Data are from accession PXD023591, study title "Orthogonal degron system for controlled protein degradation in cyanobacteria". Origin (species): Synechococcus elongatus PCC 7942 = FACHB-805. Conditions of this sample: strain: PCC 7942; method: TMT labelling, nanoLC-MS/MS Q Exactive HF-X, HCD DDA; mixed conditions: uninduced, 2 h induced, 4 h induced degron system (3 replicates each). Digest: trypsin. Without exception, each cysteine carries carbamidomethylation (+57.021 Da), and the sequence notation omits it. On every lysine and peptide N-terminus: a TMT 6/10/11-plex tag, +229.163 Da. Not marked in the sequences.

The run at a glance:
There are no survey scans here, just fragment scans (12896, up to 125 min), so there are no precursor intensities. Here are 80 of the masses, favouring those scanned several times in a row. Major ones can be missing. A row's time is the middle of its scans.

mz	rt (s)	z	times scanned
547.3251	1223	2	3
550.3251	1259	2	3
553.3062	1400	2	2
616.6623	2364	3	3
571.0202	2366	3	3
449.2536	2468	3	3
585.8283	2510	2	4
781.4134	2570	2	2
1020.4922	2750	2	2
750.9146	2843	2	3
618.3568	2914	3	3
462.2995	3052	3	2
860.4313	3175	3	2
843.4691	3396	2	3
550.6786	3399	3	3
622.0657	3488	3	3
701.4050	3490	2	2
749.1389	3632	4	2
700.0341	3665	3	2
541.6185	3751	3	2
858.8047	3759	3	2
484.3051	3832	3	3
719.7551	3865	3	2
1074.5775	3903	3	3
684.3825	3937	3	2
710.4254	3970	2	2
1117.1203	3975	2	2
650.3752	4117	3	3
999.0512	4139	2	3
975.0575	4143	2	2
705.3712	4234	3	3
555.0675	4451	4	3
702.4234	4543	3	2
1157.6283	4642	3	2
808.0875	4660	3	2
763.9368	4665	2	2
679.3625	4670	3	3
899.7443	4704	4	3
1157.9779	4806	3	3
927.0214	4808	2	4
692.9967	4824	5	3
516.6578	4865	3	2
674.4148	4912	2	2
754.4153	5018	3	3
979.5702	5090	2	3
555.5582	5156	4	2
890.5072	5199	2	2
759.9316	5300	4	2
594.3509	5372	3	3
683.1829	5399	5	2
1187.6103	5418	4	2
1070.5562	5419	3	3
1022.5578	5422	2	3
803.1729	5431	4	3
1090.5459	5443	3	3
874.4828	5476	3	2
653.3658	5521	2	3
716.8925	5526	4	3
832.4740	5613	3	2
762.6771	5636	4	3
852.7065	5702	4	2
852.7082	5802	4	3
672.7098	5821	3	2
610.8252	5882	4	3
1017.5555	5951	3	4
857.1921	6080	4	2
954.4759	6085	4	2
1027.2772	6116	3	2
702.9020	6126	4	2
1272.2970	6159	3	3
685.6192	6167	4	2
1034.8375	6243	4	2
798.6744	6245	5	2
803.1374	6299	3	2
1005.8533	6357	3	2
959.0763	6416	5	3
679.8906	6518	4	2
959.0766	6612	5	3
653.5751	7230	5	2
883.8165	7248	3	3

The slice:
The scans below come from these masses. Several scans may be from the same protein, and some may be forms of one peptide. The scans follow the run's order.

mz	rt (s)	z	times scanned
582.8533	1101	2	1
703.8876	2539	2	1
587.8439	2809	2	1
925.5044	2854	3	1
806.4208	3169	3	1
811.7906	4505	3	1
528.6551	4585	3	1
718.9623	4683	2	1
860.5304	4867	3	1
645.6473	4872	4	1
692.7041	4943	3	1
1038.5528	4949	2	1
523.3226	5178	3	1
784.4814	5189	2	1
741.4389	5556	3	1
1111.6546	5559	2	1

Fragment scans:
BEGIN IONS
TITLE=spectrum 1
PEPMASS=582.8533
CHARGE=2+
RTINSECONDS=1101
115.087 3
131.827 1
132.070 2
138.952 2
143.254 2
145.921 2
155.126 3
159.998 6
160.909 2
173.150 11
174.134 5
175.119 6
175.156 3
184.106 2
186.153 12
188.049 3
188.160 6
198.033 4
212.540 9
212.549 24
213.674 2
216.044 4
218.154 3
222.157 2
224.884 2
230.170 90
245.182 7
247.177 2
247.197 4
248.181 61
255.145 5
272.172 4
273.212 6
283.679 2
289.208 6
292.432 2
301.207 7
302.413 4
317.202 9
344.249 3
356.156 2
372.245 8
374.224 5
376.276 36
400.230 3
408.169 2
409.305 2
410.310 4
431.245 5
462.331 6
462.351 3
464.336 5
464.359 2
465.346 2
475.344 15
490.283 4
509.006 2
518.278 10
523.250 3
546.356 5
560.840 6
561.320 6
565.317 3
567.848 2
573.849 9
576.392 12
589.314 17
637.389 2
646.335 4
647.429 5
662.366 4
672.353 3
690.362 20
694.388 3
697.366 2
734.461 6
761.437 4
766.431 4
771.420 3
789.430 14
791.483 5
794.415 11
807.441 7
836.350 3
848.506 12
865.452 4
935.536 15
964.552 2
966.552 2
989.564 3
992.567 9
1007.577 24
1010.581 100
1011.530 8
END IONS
Peak assignments:
230.17 → cleaved tag
289.21 → a1
317.20 → b1
374.22 → b2
376.28 → y1
431.25 → b3
475.34 → y2
490.28 → a4
518.28 → b4
561.32 → a5
573.85 → precursor-H2O 2+
576.39 → y3
589.31 → b5
647.43 → y4
662.37 → a6
672.35 → b6-H2O
690.36 → b6
734.46 → y5
761.44 → a7
771.42 → b7-H2O
789.43 → b7
791.48 → y6
848.51 → y7
Interpretation: SGGSATVK (almost certain)
Protein: UPF0367 protein Synpcc7942_1638 (Synpcc7942_1638, Q31MQ1) (or a close relative)
Probable second peptide in the scan: AAPPAEQPR (2+), giving y1 175.12, y2 272.17, b2 372.25, y3 400.23, b5 637.39, y6 697.37, b6 766.43, y7 794.42, y8 865.45

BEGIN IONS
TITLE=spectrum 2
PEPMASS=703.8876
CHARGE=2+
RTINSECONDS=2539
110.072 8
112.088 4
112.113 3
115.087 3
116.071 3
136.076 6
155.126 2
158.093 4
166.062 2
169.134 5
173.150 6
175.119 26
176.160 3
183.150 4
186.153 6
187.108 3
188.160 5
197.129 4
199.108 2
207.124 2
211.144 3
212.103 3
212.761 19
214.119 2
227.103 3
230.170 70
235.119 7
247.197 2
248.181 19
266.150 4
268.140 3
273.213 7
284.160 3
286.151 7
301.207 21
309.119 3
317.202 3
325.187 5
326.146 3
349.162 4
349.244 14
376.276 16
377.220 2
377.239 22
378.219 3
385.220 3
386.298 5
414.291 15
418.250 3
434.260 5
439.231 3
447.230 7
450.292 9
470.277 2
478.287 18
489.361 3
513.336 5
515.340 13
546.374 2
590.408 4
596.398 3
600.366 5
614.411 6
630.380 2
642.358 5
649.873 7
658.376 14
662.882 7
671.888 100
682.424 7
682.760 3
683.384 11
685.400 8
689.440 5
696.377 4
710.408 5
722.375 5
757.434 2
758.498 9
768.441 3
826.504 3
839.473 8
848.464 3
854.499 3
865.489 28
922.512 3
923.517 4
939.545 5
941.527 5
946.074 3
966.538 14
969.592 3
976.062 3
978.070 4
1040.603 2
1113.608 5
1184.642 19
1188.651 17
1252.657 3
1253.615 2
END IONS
Peak assignments:
112.09 → imm R-NH3
158.09 → y1-NH3
175.12 → y1
230.17 → cleaved tag
286.15 → y2-NH3
349.24 → a1
377.24 → b1
385.22 → y3-NH3
450.29 → a2
478.29 → b2
658.38 → b4-CH4SO
671.89 → precursor-CH4SO 2+
685.40 → y6
722.38 → b4
768.44 → y7-CH4SO
854.50 → b6-CH4SO
865.49 → y8-CH4SO
941.53 → b7-CH4SO
966.54 → y9-CH4SO
1040.60 → b8-CH4SO
Interpretation: FTPM[Oxidation]PVSVQR (highly likely)
Protein: UPF0367 protein Synpcc7942_1638 (Synpcc7942_1638, Q31MQ1) (or a close relative)

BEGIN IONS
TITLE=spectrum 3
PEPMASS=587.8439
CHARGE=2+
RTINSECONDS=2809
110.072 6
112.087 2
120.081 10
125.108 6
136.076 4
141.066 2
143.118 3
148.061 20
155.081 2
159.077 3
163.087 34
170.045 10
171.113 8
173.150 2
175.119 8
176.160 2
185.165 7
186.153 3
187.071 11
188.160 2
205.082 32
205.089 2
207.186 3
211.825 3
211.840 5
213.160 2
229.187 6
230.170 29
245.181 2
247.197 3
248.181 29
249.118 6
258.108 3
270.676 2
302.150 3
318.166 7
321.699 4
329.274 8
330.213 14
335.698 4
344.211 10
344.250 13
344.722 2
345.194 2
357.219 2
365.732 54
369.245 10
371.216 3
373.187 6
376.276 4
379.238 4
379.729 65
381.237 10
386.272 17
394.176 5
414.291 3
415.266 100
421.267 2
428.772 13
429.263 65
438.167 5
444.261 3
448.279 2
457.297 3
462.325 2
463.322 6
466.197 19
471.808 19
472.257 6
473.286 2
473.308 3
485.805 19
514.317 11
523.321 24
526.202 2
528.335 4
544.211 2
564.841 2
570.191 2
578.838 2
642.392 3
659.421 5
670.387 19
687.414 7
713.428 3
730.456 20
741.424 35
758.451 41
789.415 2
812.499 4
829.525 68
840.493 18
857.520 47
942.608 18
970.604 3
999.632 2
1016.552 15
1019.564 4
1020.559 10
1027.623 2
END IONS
Peak assignments:
112.09 → imm R-NH3
120.08 → imm F
143.12 → int AV-CO
148.06 → y1
155.08 → int PG
171.11 → int AV
185.17 → int VI-CO
187.07 → y2-H2O
205.08 → y2
213.16 → int VI
230.17 → cleaved tag
302.15 → int PGF
318.17 → y3
335.70 → b4-NH3 2+
344.21 → b4 2+
371.22 → b5-NH3 2+
373.19 → int PGFA
379.73 → b5 2+
386.27 → b1
429.26 → b6 2+
472.26 → int PGFAV
485.81 → b7 2+
514.32 → b8 2+
523.32 → b3-NH3
578.84 → precursor-H2O 2+
659.42 → a4
670.39 → b4-NH3
687.41 → b4
730.46 → a5
741.42 → b5-NH3
758.45 → b5
789.42 → y8
829.53 → a6
840.49 → b6-NH3
857.52 → b6
942.61 → a7
970.60 → b7
999.63 → a8
1027.62 → b8
Interpretation: RPGFAVIGE (almost certain)
Protein: UPF0367 protein Synpcc7942_1638 (Synpcc7942_1638, Q31MQ1) (or a close relative)

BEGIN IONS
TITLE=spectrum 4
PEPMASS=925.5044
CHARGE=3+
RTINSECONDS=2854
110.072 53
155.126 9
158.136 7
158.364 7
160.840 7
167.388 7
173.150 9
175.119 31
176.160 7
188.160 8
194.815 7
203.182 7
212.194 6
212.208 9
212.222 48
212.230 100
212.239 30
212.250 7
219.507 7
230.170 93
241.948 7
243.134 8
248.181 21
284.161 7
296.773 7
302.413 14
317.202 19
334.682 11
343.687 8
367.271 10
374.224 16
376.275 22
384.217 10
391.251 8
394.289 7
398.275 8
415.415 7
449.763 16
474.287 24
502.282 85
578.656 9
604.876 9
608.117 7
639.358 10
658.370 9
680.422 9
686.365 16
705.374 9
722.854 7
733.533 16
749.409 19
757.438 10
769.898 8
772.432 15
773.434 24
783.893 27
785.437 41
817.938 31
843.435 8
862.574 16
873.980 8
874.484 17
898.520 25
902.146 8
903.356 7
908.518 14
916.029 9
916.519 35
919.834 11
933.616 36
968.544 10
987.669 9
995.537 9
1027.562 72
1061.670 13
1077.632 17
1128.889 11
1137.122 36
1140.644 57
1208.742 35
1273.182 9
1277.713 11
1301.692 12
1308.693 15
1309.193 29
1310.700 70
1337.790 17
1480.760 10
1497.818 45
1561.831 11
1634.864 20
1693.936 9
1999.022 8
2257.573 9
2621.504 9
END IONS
Peak assignments:
110.07 → imm H
230.17 → cleaved tag
243.13 → int LE
284.16 → int PSV
317.20 → b1
367.27 → y2 2+
374.22 → b2
376.28 → y1
474.29 → a3
502.28 → b3
604.88 → y6 2+
639.36 → b10 2+
658.37 → a5
686.37 → b5
733.53 → y2
749.41 → y8 2+
757.44 → a6
783.89 → b12 2+
785.44 → b6
817.94 → y9 2+
862.57 → y3
874.48 → y10 2+
898.52 → b7
919.83 → precursor-NH3 3+
933.62 → y4
995.54 → y12 2+
1027.56 → b8
1061.67 → y5
1137.12 → y15 2+
1140.64 → b9
1208.74 → y6
1277.71 → b10
1337.79 → y7
1497.82 → y8
1634.86 → y9
Interpretation: SGQPSVLELHCEFQAEKK (almost certain)
Protein: UPF0367 protein Synpcc7942_1638 (Synpcc7942_1638, Q31MQ1) (or a close relative)

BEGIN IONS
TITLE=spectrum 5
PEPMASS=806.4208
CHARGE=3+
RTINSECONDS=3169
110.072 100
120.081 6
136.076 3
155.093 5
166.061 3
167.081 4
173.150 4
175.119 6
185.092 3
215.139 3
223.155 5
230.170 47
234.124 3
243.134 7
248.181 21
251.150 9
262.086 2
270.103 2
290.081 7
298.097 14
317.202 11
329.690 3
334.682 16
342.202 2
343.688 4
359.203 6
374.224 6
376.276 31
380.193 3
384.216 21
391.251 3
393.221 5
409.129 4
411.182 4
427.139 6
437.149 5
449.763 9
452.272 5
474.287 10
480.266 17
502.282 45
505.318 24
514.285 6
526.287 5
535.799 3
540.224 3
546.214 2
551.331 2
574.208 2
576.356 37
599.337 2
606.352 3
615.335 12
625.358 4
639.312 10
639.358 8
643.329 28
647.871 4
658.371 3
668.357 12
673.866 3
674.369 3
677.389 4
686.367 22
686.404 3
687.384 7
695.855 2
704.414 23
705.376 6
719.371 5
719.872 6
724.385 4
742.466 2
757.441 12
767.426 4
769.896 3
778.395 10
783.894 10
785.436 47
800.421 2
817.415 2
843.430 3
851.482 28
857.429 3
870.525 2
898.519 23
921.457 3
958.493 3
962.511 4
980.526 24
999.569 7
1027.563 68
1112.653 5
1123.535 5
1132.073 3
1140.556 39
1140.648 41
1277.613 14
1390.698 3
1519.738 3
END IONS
Relative to scan 4, the neutral mass is about 357.25 Da lighter. Shared peaks include that scan's b5, b6, b7, b8, b9, b10 2+, b12 2+ and y1. Shifted by that mass: that scan's y3 to 505.32 (y2 here), y4 to 576.36 (y3 here), y5 to 704.41 (y4 here), y6 to 851.48 (y5 here), y7 to 980.53 (y6 here).
Peak assignments:
110.07 → imm H
120.08 → imm F
167.08 → int PS-H2O
185.09 → int PS
215.14 → int LE-CO
223.16 → int LH-CO
230.17 → cleaved tag
243.13 → int LE
251.15 → int LH
262.09 → int CE-CO
270.10 → int HC-CO
290.08 → int CE
298.10 → int HC
317.20 → b1
342.20 → int VLE
374.22 → b2
376.28 → y1
380.19 → int ELH
409.13 → int HCE-H2O
411.18 → int LHC
427.14 → int HCE
437.15 → int CEF
474.29 → a3
502.28 → b3
505.32 → y2
526.29 → int PSVLE
540.22 → int ELHC
574.21 → int HCEF
576.36 → y3
599.34 → b4
639.31 → y8 2+
639.36 → b10 2+
658.37 → a5
668.36 → b5-H2O
686.37 → b5
686.40 → y4-H2O
687.38 → y4-NH3
695.86 → y9 2+
704.41 → y4
719.37 → b11 2+
719.87 → b11 2+ isotope
757.44 → a6
767.43 → b6-H2O
783.89 → b12 2+
785.44 → b6
800.42 → precursor-H2O 3+
851.48 → y5
857.43 → b13 2+
870.53 → a7
898.52 → b7
921.46 → b14 2+
958.49 → y14 2+
962.51 → y6-H2O
980.53 → y6
999.57 → a8
1027.56 → b8
1112.65 → a9
1123.54 → y7-NH3
1140.56 → y7
1140.65 → b9
1277.61 → y8
1390.70 → y9
1519.74 → y10
Interpretation: SGQPSVLELHCEFQAEK (almost certain)
Protein: UPF0367 protein Synpcc7942_1638 (Synpcc7942_1638, Q31MQ1) (or a close relative)

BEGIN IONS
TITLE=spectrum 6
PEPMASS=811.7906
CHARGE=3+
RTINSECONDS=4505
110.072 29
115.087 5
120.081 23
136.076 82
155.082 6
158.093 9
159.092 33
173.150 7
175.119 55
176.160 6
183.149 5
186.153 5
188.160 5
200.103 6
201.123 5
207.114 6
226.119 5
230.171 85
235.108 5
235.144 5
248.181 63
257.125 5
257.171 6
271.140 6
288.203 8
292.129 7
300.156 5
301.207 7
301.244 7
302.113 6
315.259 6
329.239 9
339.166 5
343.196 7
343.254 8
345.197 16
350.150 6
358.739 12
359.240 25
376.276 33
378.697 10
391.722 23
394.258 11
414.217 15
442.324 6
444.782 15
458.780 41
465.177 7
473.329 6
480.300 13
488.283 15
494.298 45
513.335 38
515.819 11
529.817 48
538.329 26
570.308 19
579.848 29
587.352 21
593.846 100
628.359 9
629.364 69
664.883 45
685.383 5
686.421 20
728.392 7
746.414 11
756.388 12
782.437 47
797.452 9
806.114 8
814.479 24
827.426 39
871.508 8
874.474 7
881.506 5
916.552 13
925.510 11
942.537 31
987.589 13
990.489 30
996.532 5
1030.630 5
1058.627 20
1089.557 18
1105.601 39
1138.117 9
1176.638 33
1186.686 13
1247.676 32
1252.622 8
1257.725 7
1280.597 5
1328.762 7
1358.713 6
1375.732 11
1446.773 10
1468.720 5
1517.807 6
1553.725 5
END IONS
Peak assignments:
136.08 → imm Y
158.09 → y1-NH3
175.12 → y1
200.10 → int AQ
207.11 → int AY-CO
230.17 → cleaved tag
235.11 → int AY
257.13 → int QQ
271.14 → int AAQ
288.20 → y2
292.13 → int YQ
300.16 → int VEA
358.74 → b2 2+
359.24 → y3
394.26 → b3 2+
458.78 → b4 2+
488.28 → y4
494.30 → b5 2+
529.82 → b6 2+
587.35 → y5
593.85 → b7 2+
629.36 → b8 2+
664.88 → b9 2+
686.42 → y6
746.41 → b10 2+
797.45 → y7-NH3
806.11 → precursor-NH3 3+
814.48 → y7
874.47 → b12 2+
916.55 → b4
925.51 → y8-NH3
942.54 → y8
987.59 → b5
1030.63 → a6
1058.63 → b6
1105.60 → y9
1176.64 → y10
1186.69 → b7
1247.68 → y11
1257.73 → b8
1328.76 → b9
1358.71 → y12-NH3
1375.73 → y12
1446.77 → y13
1517.81 → y14
Interpretation: KEAEAAQAAYQQVVEALR (almost certain)
Protein: UPF0367 protein Synpcc7942_1638 (Synpcc7942_1638, Q31MQ1) (or a close relative)
Probable second peptide in the scan: DPQWAYVYWDVPGDHK (3+), giving y1 376.28, y2 513.34, b3 570.31, y3 628.36, y4 685.38, b4 756.39, y5 782.44, b5 827.43, y6 881.51, b6 990.49, y7 996.53, b7 1089.56, b8 1252.62, b10 1553.73

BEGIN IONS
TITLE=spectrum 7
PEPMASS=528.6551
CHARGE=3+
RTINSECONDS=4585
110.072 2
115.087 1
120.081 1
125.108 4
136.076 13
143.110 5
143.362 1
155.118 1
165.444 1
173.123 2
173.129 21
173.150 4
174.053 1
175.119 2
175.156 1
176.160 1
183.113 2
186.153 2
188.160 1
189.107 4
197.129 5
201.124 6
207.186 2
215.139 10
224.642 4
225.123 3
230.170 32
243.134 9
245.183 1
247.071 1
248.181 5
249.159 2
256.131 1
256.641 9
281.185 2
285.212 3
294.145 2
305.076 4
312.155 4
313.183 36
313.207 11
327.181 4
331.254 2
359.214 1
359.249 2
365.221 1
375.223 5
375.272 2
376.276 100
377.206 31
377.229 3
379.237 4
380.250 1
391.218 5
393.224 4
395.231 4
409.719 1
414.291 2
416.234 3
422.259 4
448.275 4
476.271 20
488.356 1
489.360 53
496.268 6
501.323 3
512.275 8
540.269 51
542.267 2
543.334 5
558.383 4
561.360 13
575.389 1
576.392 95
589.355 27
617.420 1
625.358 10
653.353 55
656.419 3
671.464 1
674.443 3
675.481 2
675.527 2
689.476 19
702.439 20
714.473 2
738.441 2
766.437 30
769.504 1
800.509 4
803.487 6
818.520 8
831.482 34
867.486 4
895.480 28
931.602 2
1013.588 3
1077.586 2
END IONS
Peak assignments:
136.08 → imm Y
173.13 → int IS-CO
183.11 → int IS-H2O
201.12 → int IS
215.14 → int LE-CO
225.12 → int LE-H2O
230.17 → cleaved tag
243.13 → int LE
245.18 → y2 2+
359.25 → y1-NH3
376.28 → y1
377.21 → b1
476.27 → b2-CH4SO
489.36 → y2
512.28 → a2
540.27 → b2
558.38 → y3-H2O
576.39 → y3
589.36 → b3-CH4SO
625.36 → a3
653.35 → b3
671.46 → y4-H2O
689.48 → y4
702.44 → b4-CH4SO
738.44 → a4
766.44 → b4
800.51 → y5-H2O
818.52 → y5
831.48 → b5-CH4SO
867.49 → a5
895.48 → b5
931.60 → y6
1077.59 → b7-H2O
Interpretation: M[Oxidation]YILEISLK (almost certain)
Protein: UPF0367 protein Synpcc7942_1638 (Synpcc7942_1638, Q31MQ1) (or a close relative)

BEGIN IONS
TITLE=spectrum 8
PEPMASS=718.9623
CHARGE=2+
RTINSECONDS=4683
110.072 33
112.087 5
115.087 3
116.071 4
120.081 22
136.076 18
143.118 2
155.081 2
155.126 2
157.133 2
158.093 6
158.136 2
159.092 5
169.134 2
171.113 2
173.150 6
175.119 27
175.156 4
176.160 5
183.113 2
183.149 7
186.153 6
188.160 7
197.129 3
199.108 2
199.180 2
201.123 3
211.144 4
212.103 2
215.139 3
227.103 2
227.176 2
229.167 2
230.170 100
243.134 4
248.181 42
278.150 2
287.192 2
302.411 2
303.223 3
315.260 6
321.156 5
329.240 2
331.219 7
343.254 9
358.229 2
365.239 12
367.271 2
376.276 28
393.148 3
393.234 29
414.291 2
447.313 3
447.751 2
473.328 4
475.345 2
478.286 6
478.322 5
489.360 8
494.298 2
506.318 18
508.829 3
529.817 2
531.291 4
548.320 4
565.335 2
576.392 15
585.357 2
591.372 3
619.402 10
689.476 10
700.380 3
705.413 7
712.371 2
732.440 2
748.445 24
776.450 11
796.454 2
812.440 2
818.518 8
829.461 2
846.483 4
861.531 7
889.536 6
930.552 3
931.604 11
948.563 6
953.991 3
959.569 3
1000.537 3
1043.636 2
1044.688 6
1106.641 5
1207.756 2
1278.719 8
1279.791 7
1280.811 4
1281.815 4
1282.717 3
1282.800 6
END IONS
Compared with scan 7, the neutral mass is about 147.03 Da lighter. The peaks in common include scan 7's y1, y2, y3, y4, y5 and y6. Moved by the same mass: that scan's b2 to 393.23 (b1 here), b3 to 506.32 (b2 here), b4 to 619.40 (b3 here), b5 to 748.45 (b4 here).
Peak assignments:
136.08 → imm Y
230.17 → cleaved tag
365.24 → a1
376.28 → y1
393.23 → b1
478.32 → a2
489.36 → y2
506.32 → b2
576.39 → y3
619.40 → b3
689.48 → y4
748.45 → b4
818.52 → y5
861.53 → b5
930.55 → b6-H2O
931.60 → y6
948.56 → b6
1043.64 → b7-H2O
1044.69 → y7
Interpretation: YILEISLK (almost certain)
Protein: UPF0367 protein Synpcc7942_1638 (Synpcc7942_1638, Q31MQ1) (or a close relative)

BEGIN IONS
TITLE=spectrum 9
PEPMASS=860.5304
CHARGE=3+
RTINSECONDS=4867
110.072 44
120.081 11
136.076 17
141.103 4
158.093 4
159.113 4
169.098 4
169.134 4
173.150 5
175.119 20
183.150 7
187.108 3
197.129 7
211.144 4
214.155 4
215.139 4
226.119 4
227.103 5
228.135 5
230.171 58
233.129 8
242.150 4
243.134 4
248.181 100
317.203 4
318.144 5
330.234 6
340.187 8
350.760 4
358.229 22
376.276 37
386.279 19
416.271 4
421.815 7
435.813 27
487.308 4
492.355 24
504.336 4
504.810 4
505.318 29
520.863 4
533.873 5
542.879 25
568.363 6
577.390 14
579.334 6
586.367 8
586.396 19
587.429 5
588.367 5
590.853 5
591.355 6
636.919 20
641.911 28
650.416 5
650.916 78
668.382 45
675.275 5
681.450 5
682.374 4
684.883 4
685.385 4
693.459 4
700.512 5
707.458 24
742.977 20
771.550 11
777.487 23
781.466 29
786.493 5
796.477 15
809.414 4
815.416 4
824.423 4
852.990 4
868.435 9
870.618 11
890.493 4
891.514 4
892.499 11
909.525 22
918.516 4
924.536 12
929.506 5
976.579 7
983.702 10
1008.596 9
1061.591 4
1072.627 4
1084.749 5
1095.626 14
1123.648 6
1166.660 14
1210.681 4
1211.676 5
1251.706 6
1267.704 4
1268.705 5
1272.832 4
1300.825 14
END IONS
Peak assignments:
136.08 → imm Y
159.11 → int SV-CO
169.10 → int SV-H2O
187.11 → int SV
197.13 → int LT-H2O
214.16 → int QL-CO
215.14 → int LT
228.14 → int VQ
230.17 → cleaved tag
242.15 → int QL
243.13 → int EI
350.76 → b2 2+
376.28 → y1
386.28 → b3 2+
435.81 → b4 2+
487.31 → y2-H2O
492.36 → b5 2+
505.32 → y2
533.87 → b6-H2O 2+
542.88 → b6 2+
577.39 → b7-H2O 2+
586.40 → b7 2+
587.43 → b1
641.91 → b8-H2O 2+
650.92 → b8 2+
668.38 → y3
700.51 → b2
707.46 → b9 2+
742.98 → b10 2+
771.55 → b3
777.49 → b11-H2O 2+
781.47 → y4
786.49 → b11 2+
870.62 → b4
891.51 → y5-H2O
892.50 → y5-NH3
909.53 → y5
983.70 → b5
1008.60 → y6
1084.75 → b6
1095.63 → y7
1166.66 → y8
1272.83 → a8
1300.83 → b8
Interpretation: KLAVLTSEIASVQLYEK (almost certain)
Protein: UPF0367 protein Synpcc7942_1638 (Synpcc7942_1638, Q31MQ1)

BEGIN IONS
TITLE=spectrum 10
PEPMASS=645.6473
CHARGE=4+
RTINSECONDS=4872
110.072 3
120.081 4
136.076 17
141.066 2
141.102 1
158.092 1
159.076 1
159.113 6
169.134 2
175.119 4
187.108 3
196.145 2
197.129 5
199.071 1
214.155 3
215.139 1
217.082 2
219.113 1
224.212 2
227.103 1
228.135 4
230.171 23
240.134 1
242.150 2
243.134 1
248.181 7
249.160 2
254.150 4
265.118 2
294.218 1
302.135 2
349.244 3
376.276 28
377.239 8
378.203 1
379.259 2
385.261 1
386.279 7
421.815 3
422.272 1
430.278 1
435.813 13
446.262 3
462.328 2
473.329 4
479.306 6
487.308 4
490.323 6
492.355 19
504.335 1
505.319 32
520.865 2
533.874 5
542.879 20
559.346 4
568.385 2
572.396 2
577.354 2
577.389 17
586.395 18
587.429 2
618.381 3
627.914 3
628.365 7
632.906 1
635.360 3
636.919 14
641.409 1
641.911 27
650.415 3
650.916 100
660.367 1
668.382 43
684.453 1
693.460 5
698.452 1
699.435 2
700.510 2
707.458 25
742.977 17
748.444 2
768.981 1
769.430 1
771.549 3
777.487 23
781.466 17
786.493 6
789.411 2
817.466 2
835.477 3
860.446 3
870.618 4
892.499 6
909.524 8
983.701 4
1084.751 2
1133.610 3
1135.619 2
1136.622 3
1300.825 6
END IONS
Same neutral mass as scan 9, at another charge and at about the same time. Recurring here: that scan's b9 2+, b10 2+, b11 2+, y1, y2, y3, y4 and y5.
Peak assignments:
136.08 → imm Y
141.07 → int AS-H2O
159.08 → int AS
159.11 → int SV-CO
187.11 → int SV
197.13 → int LT-H2O
199.07 → int SE-H2O
214.16 → int QL-CO
215.14 → int LT
217.08 → int SE
228.14 → int VQ
230.17 → cleaved tag
242.15 → int QL
243.13 → int EI
294.22 → b1 2+
376.28 → y1
386.28 → b3 2+
435.81 → b4 2+
446.26 → y5-H2O 2+
487.31 → y2-H2O
492.36 → b5 2+
505.32 → y2
533.87 → b6-H2O 2+
542.88 → b6 2+
577.39 → b7-H2O 2+
586.40 → b7 2+
587.43 → b1
641.91 → b8-H2O 2+
650.92 → b8 2+
668.38 → y3
698.45 → b9-H2O 2+
700.51 → b2
707.46 → b9 2+
742.98 → b10 2+
771.55 → b3
777.49 → b11-H2O 2+
781.47 → y4
786.49 → b11 2+
870.62 → b4
892.50 → y5-NH3
909.52 → y5
983.70 → b5
1084.75 → b6
1300.83 → b8
Interpretation: KLAVLTSEIASVQLYEK (almost certain)
Protein: UPF0367 protein Synpcc7942_1638 (Synpcc7942_1638, Q31MQ1)

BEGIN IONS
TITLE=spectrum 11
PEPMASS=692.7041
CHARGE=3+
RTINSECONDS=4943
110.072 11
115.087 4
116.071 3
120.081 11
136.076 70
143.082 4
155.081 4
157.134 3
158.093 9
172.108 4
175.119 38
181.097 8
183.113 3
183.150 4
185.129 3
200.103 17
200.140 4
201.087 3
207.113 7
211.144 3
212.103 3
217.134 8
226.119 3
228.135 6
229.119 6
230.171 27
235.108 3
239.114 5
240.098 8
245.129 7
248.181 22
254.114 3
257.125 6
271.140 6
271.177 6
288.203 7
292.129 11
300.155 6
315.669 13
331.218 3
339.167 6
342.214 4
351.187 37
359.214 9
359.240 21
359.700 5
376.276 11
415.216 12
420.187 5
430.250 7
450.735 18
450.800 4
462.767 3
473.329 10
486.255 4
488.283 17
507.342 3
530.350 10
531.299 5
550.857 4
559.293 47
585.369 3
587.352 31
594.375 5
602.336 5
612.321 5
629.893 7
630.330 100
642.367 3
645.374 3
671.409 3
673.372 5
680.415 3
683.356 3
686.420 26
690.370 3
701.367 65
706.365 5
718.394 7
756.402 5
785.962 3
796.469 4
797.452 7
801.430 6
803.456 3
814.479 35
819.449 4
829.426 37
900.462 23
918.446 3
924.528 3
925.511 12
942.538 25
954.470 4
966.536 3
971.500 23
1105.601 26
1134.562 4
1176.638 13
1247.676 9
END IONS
Compared with scan 6, the neutral mass is about 357.26 Da lighter. Recurring here: scan 6's y4, y5, y6, y7, y8, y9, y10 and y11. Moved by the same mass: that scan's b4 to 559.29 (b3 here), b5 to 630.33 (b4 here), b6 to 701.37 (b5 here), b7 to 829.43 (b6 here), b8 to 900.46 (b7 here).
Peak assignments:
115.09 → int AA-CO
136.08 → imm Y
143.08 → int AA
157.13 → int AL-CO
158.09 → y1-NH3
172.11 → int AQ-CO
175.12 → y1
185.13 → int AL
200.10 → int AQ
200.14 → int QV-CO
201.09 → int AE
207.11 → int AY-CO
228.14 → int QV
229.12 → int VE
230.17 → cleaved tag
235.11 → int AY
257.13 → int QQ
271.14 → int AAQ
271.18 → y2-NH3
288.20 → y2
292.13 → int YQ
300.16 → int VEA
331.22 → a1
342.21 → y3-NH3
359.21 → b1
359.24 → y3
420.19 → int YQQ
430.25 → b2
462.77 → y8-H2O 2+
488.28 → y4
531.30 → a3
559.29 → b3
587.35 → y5
602.34 → a4
612.32 → b4-H2O
630.33 → b4
673.37 → a5
683.36 → b5-H2O
686.42 → y6
701.37 → b5
796.47 → y7-H2O
797.45 → y7-NH3
801.43 → a6
814.48 → y7
829.43 → b6
900.46 → b7
924.53 → y8-H2O
925.51 → y8-NH3
942.54 → y8
954.47 → b8-NH3
971.50 → b8
1105.60 → y9
1134.56 → b9
1176.64 → y10
1247.68 → y11
Interpretation: EAEAAQAAYQQVVEALR (almost certain)
Protein: UPF0367 protein Synpcc7942_1638 (Synpcc7942_1638, Q31MQ1) (or a close relative)

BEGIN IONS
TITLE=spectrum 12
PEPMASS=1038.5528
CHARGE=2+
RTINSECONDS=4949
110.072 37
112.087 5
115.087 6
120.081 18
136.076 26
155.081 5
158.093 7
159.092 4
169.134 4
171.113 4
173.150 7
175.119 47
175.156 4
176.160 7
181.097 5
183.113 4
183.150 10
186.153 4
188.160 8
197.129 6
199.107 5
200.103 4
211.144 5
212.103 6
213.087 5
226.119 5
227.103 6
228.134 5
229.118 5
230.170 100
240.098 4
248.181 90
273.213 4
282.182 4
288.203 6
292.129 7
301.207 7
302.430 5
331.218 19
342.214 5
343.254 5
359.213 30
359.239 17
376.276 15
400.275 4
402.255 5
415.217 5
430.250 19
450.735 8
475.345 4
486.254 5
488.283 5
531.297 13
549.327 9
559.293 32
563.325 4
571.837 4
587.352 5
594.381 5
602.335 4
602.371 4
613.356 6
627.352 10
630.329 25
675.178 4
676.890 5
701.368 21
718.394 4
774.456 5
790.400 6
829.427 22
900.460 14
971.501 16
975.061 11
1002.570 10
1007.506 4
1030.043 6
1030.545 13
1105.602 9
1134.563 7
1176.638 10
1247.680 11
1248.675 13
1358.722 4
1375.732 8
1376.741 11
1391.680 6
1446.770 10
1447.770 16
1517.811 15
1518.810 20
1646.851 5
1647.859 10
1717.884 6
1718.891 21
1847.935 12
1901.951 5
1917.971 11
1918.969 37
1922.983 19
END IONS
The same neutral mass as scan 11, in a different charge state and at about the same time. Recurring here: that scan's y1, y2, y3, y4, y5, y9, y10 and y11.
Peak assignments:
112.09 → imm R-NH3
136.08 → imm Y
158.09 → y1-NH3
175.12 → y1
230.17 → cleaved tag
288.20 → y2
331.22 → a1
342.21 → y3-NH3
359.21 → b1
359.24 → y3
402.26 → a2
430.25 → b2
488.28 → y4
531.30 → a3
559.29 → b3
587.35 → y5
602.34 → a4
630.33 → b4
701.37 → b5
829.43 → b6
900.46 → b7
971.50 → b8
1030.04 → precursor-NH3 2+
1030.55 → precursor-NH3 2+ isotope
1105.60 → y9
1134.56 → b9
1176.64 → y10
1247.68 → y11
1248.68 → y11 isotope
1375.73 → y12
1376.74 → y12 isotope
1446.77 → y13
1447.77 → y13 isotope
1517.81 → y14
1518.81 → y14 isotope
1646.85 → y15
Interpretation: EAEAAQAAYQQVVEALR (almost certain)
Protein: UPF0367 protein Synpcc7942_1638 (Synpcc7942_1638, Q31MQ1) (or a close relative)

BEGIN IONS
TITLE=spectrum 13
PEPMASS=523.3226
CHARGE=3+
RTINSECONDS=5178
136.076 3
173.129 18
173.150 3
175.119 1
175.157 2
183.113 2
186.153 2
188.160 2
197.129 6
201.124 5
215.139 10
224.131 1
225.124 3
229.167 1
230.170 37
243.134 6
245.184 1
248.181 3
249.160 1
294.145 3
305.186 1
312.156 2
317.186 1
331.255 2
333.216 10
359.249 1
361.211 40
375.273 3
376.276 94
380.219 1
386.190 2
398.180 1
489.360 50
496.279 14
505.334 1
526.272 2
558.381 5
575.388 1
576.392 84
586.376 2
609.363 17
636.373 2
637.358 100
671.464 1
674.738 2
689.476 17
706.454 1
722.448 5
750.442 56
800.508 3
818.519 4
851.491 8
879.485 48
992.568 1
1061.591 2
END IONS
Against scan 7, the neutral mass is about 16.00 Da lighter. Shared peaks include scan 7's y1, y2, y2 2+, y3, y4 and y5. Shifted by that mass: that scan's b1 to 361.21, b3 to 637.36, b4 to 750.44, b5 to 879.49.
Peak assignments:
136.08 → imm Y
173.13 → int IS-CO
183.11 → int IS-H2O
201.12 → int IS
215.14 → int LE-CO
225.12 → int LE-H2O
230.17 → cleaved tag
243.13 → int LE
245.18 → y2 2+
333.22 → a1
359.25 → y1-NH3
361.21 → b1
376.28 → y1
489.36 → y2
496.28 → a2
558.38 → y3-H2O
576.39 → y3
609.36 → a3
637.36 → b3
671.46 → y4-H2O
689.48 → y4
722.45 → a4
750.44 → b4
800.51 → y5-H2O
818.52 → y5
851.49 → a5
879.49 → b5
992.57 → b6
1061.59 → b7-H2O
Interpretation: MYILEISLK (almost certain)
Protein: UPF0367 protein Synpcc7942_1638 (Synpcc7942_1638, Q31MQ1) (or a close relative)

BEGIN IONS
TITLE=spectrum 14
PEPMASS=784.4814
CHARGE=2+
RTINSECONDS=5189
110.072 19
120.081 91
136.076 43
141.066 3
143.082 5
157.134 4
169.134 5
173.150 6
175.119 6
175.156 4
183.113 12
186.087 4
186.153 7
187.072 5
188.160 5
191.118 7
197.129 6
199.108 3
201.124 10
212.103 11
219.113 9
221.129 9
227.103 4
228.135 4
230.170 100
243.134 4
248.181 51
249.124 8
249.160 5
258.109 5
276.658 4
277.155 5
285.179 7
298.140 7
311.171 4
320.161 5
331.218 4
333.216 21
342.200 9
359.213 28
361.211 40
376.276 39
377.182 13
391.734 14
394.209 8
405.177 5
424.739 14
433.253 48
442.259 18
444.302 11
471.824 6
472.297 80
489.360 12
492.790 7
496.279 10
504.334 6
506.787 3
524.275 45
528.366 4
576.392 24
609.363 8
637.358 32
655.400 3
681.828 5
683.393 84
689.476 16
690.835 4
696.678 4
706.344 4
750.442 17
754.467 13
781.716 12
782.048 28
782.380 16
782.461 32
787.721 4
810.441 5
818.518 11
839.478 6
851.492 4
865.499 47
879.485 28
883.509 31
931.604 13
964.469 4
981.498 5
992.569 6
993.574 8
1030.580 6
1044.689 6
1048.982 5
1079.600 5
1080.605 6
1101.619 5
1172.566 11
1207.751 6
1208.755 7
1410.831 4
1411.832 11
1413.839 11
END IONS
Same neutral mass as scan 13, in a different charge state and at about the same time. Shared peaks include scan 13's b4, b5, b6, y1, y2, y3, y4 and y5.
Peak assignments:
136.08 → imm Y
230.17 → cleaved tag
333.22 → a1
361.21 → b1
376.28 → y1
489.36 → y2
496.28 → a2
524.28 → b2
576.39 → y3
609.36 → a3
637.36 → b3
689.48 → y4
750.44 → b4
818.52 → y5
851.49 → a5
879.49 → b5
931.60 → y6
992.57 → b6
993.57 → b6 isotope
1044.69 → y7
1079.60 → b7
1080.61 → b7 isotope
1207.75 → y8
1208.76 → y8 isotope
Interpretation: MYILEISLK (almost certain)
Protein: UPF0367 protein Synpcc7942_1638 (Synpcc7942_1638, Q31MQ1) (or a close relative)

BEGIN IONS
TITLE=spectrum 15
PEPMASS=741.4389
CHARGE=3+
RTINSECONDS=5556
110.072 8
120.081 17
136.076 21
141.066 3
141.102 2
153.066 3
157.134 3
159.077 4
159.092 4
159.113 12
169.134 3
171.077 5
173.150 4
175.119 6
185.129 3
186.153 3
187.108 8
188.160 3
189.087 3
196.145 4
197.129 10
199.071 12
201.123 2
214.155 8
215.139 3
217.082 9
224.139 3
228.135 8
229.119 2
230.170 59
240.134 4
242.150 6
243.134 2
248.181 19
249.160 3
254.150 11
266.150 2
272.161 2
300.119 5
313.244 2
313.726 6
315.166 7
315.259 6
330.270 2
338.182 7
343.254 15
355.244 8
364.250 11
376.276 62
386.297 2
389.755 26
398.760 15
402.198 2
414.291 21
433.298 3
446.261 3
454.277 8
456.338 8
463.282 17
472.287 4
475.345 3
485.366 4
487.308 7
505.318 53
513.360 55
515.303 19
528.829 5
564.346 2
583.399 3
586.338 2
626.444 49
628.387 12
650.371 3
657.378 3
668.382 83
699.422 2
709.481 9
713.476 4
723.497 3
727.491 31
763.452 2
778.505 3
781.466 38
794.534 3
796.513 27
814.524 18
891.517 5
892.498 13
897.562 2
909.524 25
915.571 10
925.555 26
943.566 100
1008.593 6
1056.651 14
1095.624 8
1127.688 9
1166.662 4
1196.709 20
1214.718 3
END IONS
Compared with scan 10, the neutral mass is about 357.27 Da lighter. Recurring here: that scan's y1, y2, y3, y4 and y5. Moved by the same mass: scan 10's b2 to 343.25 (b1 here), b3 to 414.29 (b2 here), b4 to 513.36 (b3 here), b5 to 626.44 (b4 here), b6 to 727.49 (b5 here).
Peak assignments:
136.08 → imm Y
141.07 → int AS-H2O
157.13 → int IA-CO
159.08 → int AS
159.11 → int SV-CO
171.08 → int TS-H2O
185.13 → int IA
187.11 → int SV
189.09 → int TS
197.13 → int LT-H2O
199.07 → int SE-H2O
214.16 → int QL-CO
215.14 → int LT
217.08 → int SE
228.14 → int VQ
230.17 → cleaved tag
242.15 → int QL
243.13 → int EI
254.15 → int IAS-H2O
272.16 → int IAS
315.17 → int SVQ
315.26 → a1
343.25 → b1
376.28 → y1
386.30 → a2
414.29 → b2
446.26 → y5-H2O 2+
485.37 → a3
487.31 → y2-H2O
505.32 → y2
513.36 → b3
626.44 → b4
650.37 → y3-H2O
668.38 → y3
709.48 → b5-H2O
727.49 → b5
763.45 → y4-H2O
781.47 → y4
796.51 → b6-H2O
814.52 → b6
891.52 → y5-H2O
892.50 → y5-NH3
909.52 → y5
915.57 → a7
925.56 → b7-H2O
943.57 → b7
1008.59 → y6
1056.65 → b8
1095.62 → y7
1127.69 → b9
1166.66 → y8
1196.71 → b10-H2O
1214.72 → b10
Interpretation: LAVLTSEIASVQLYEK (almost certain)
Protein: UPF0367 protein Synpcc7942_1638 (Synpcc7942_1638, Q31MQ1)

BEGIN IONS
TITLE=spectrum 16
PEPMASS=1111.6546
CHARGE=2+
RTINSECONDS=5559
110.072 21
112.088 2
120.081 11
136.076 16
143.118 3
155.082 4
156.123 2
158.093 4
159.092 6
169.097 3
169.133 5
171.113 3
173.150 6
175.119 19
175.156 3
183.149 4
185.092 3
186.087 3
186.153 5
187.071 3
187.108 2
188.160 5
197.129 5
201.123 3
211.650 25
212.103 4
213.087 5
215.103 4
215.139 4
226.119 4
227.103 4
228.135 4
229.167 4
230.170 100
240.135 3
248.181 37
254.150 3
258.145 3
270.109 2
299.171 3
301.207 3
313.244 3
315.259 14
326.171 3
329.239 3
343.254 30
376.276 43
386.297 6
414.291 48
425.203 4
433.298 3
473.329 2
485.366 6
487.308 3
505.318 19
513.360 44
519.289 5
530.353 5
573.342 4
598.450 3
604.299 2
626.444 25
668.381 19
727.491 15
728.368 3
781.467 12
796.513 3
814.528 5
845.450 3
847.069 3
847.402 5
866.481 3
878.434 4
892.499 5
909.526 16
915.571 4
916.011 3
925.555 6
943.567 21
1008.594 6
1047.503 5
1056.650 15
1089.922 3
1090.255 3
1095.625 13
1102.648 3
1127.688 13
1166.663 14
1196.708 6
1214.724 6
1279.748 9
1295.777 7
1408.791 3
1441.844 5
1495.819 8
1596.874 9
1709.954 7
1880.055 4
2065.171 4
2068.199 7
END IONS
The same neutral mass as scan 15, at another charge and at about the same time. Shared peaks include that scan's y1, y2, y3, y4, y5, y6, y7 and y8.
Peak assignments:
136.08 → imm Y
143.12 → int AV-CO
169.10 → int SV-H2O
171.11 → int AV
187.11 → int SV
197.13 → int LT-H2O
215.14 → int LT
228.14 → int VQ
230.17 → cleaved tag
240.14 → int ASV-H2O
258.15 → int ASV
315.26 → a1
343.25 → b1
376.28 → y1
386.30 → a2
414.29 → b2
485.37 → a3
487.31 → y2-H2O
505.32 → y2
513.36 → b3
598.45 → a4
626.44 → b4
668.38 → y3
727.49 → b5
781.47 → y4
796.51 → b6-H2O
814.53 → b6
892.50 → y5-NH3
909.53 → y5
915.57 → a7
925.56 → b7-H2O
943.57 → b7
1008.59 → y6
1056.65 → b8
1095.63 → y7
1102.65 → precursor-H2O 2+
1127.69 → b9
1166.66 → y8
1196.71 → b10-H2O
1214.72 → b10
1279.75 → y9
1295.78 → b11-H2O
1408.79 → y10
1441.84 → b12
1495.82 → y11
1596.87 → y12
1709.95 → y13
1880.06 → y15
Interpretation: LAVLTSEIASVQLYEK (almost certain)
Protein: UPF0367 protein Synpcc7942_1638 (Synpcc7942_1638, Q31MQ1)

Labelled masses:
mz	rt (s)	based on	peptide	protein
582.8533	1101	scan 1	SGGSATVK	Synpcc7942_1638 (or a close relative)
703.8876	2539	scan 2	FTPM[Oxidation]PVSVQR	Synpcc7942_1638 (or a close relative)
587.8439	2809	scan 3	RPGFAVIGE	Synpcc7942_1638 (or a close relative)
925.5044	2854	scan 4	SGQPSVLELHCEFQAEKK	Synpcc7942_1638 (or a close relative)
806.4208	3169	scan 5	SGQPSVLELHCEFQAEK	Synpcc7942_1638 (or a close relative)
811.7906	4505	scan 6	KEAEAAQAAYQQVVEALR	Synpcc7942_1638 (or a close relative)
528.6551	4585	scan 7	M[Oxidation]YILEISLK	Synpcc7942_1638 (or a close relative)
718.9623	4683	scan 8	YILEISLK	Synpcc7942_1638 (or a close relative)
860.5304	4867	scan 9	KLAVLTSEIASVQLYEK	Synpcc7942_1638
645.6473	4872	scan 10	KLAVLTSEIASVQLYEK	Synpcc7942_1638
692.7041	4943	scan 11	EAEAAQAAYQQVVEALR	Synpcc7942_1638 (or a close relative)
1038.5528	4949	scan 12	EAEAAQAAYQQVVEALR	Synpcc7942_1638 (or a close relative)
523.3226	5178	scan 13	MYILEISLK	Synpcc7942_1638 (or a close relative)
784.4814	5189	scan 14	MYILEISLK	Synpcc7942_1638 (or a close relative)
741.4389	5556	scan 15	LAVLTSEIASVQLYEK	Synpcc7942_1638
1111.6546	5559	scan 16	LAVLTSEIASVQLYEK	Synpcc7942_1638

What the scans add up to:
- Scans 1, 2, 3, 4, 5, 6, 7, 8, 9, 10, 11, 12, 13, 14, 15 and 16: 11 peptides of UPF0367 protein Synpcc7942_1638 (Synpcc7942_1638, Q31MQ1). These scans cover residues 1-88 of its 88 residues. 9 of the peptides could also come from a close relative.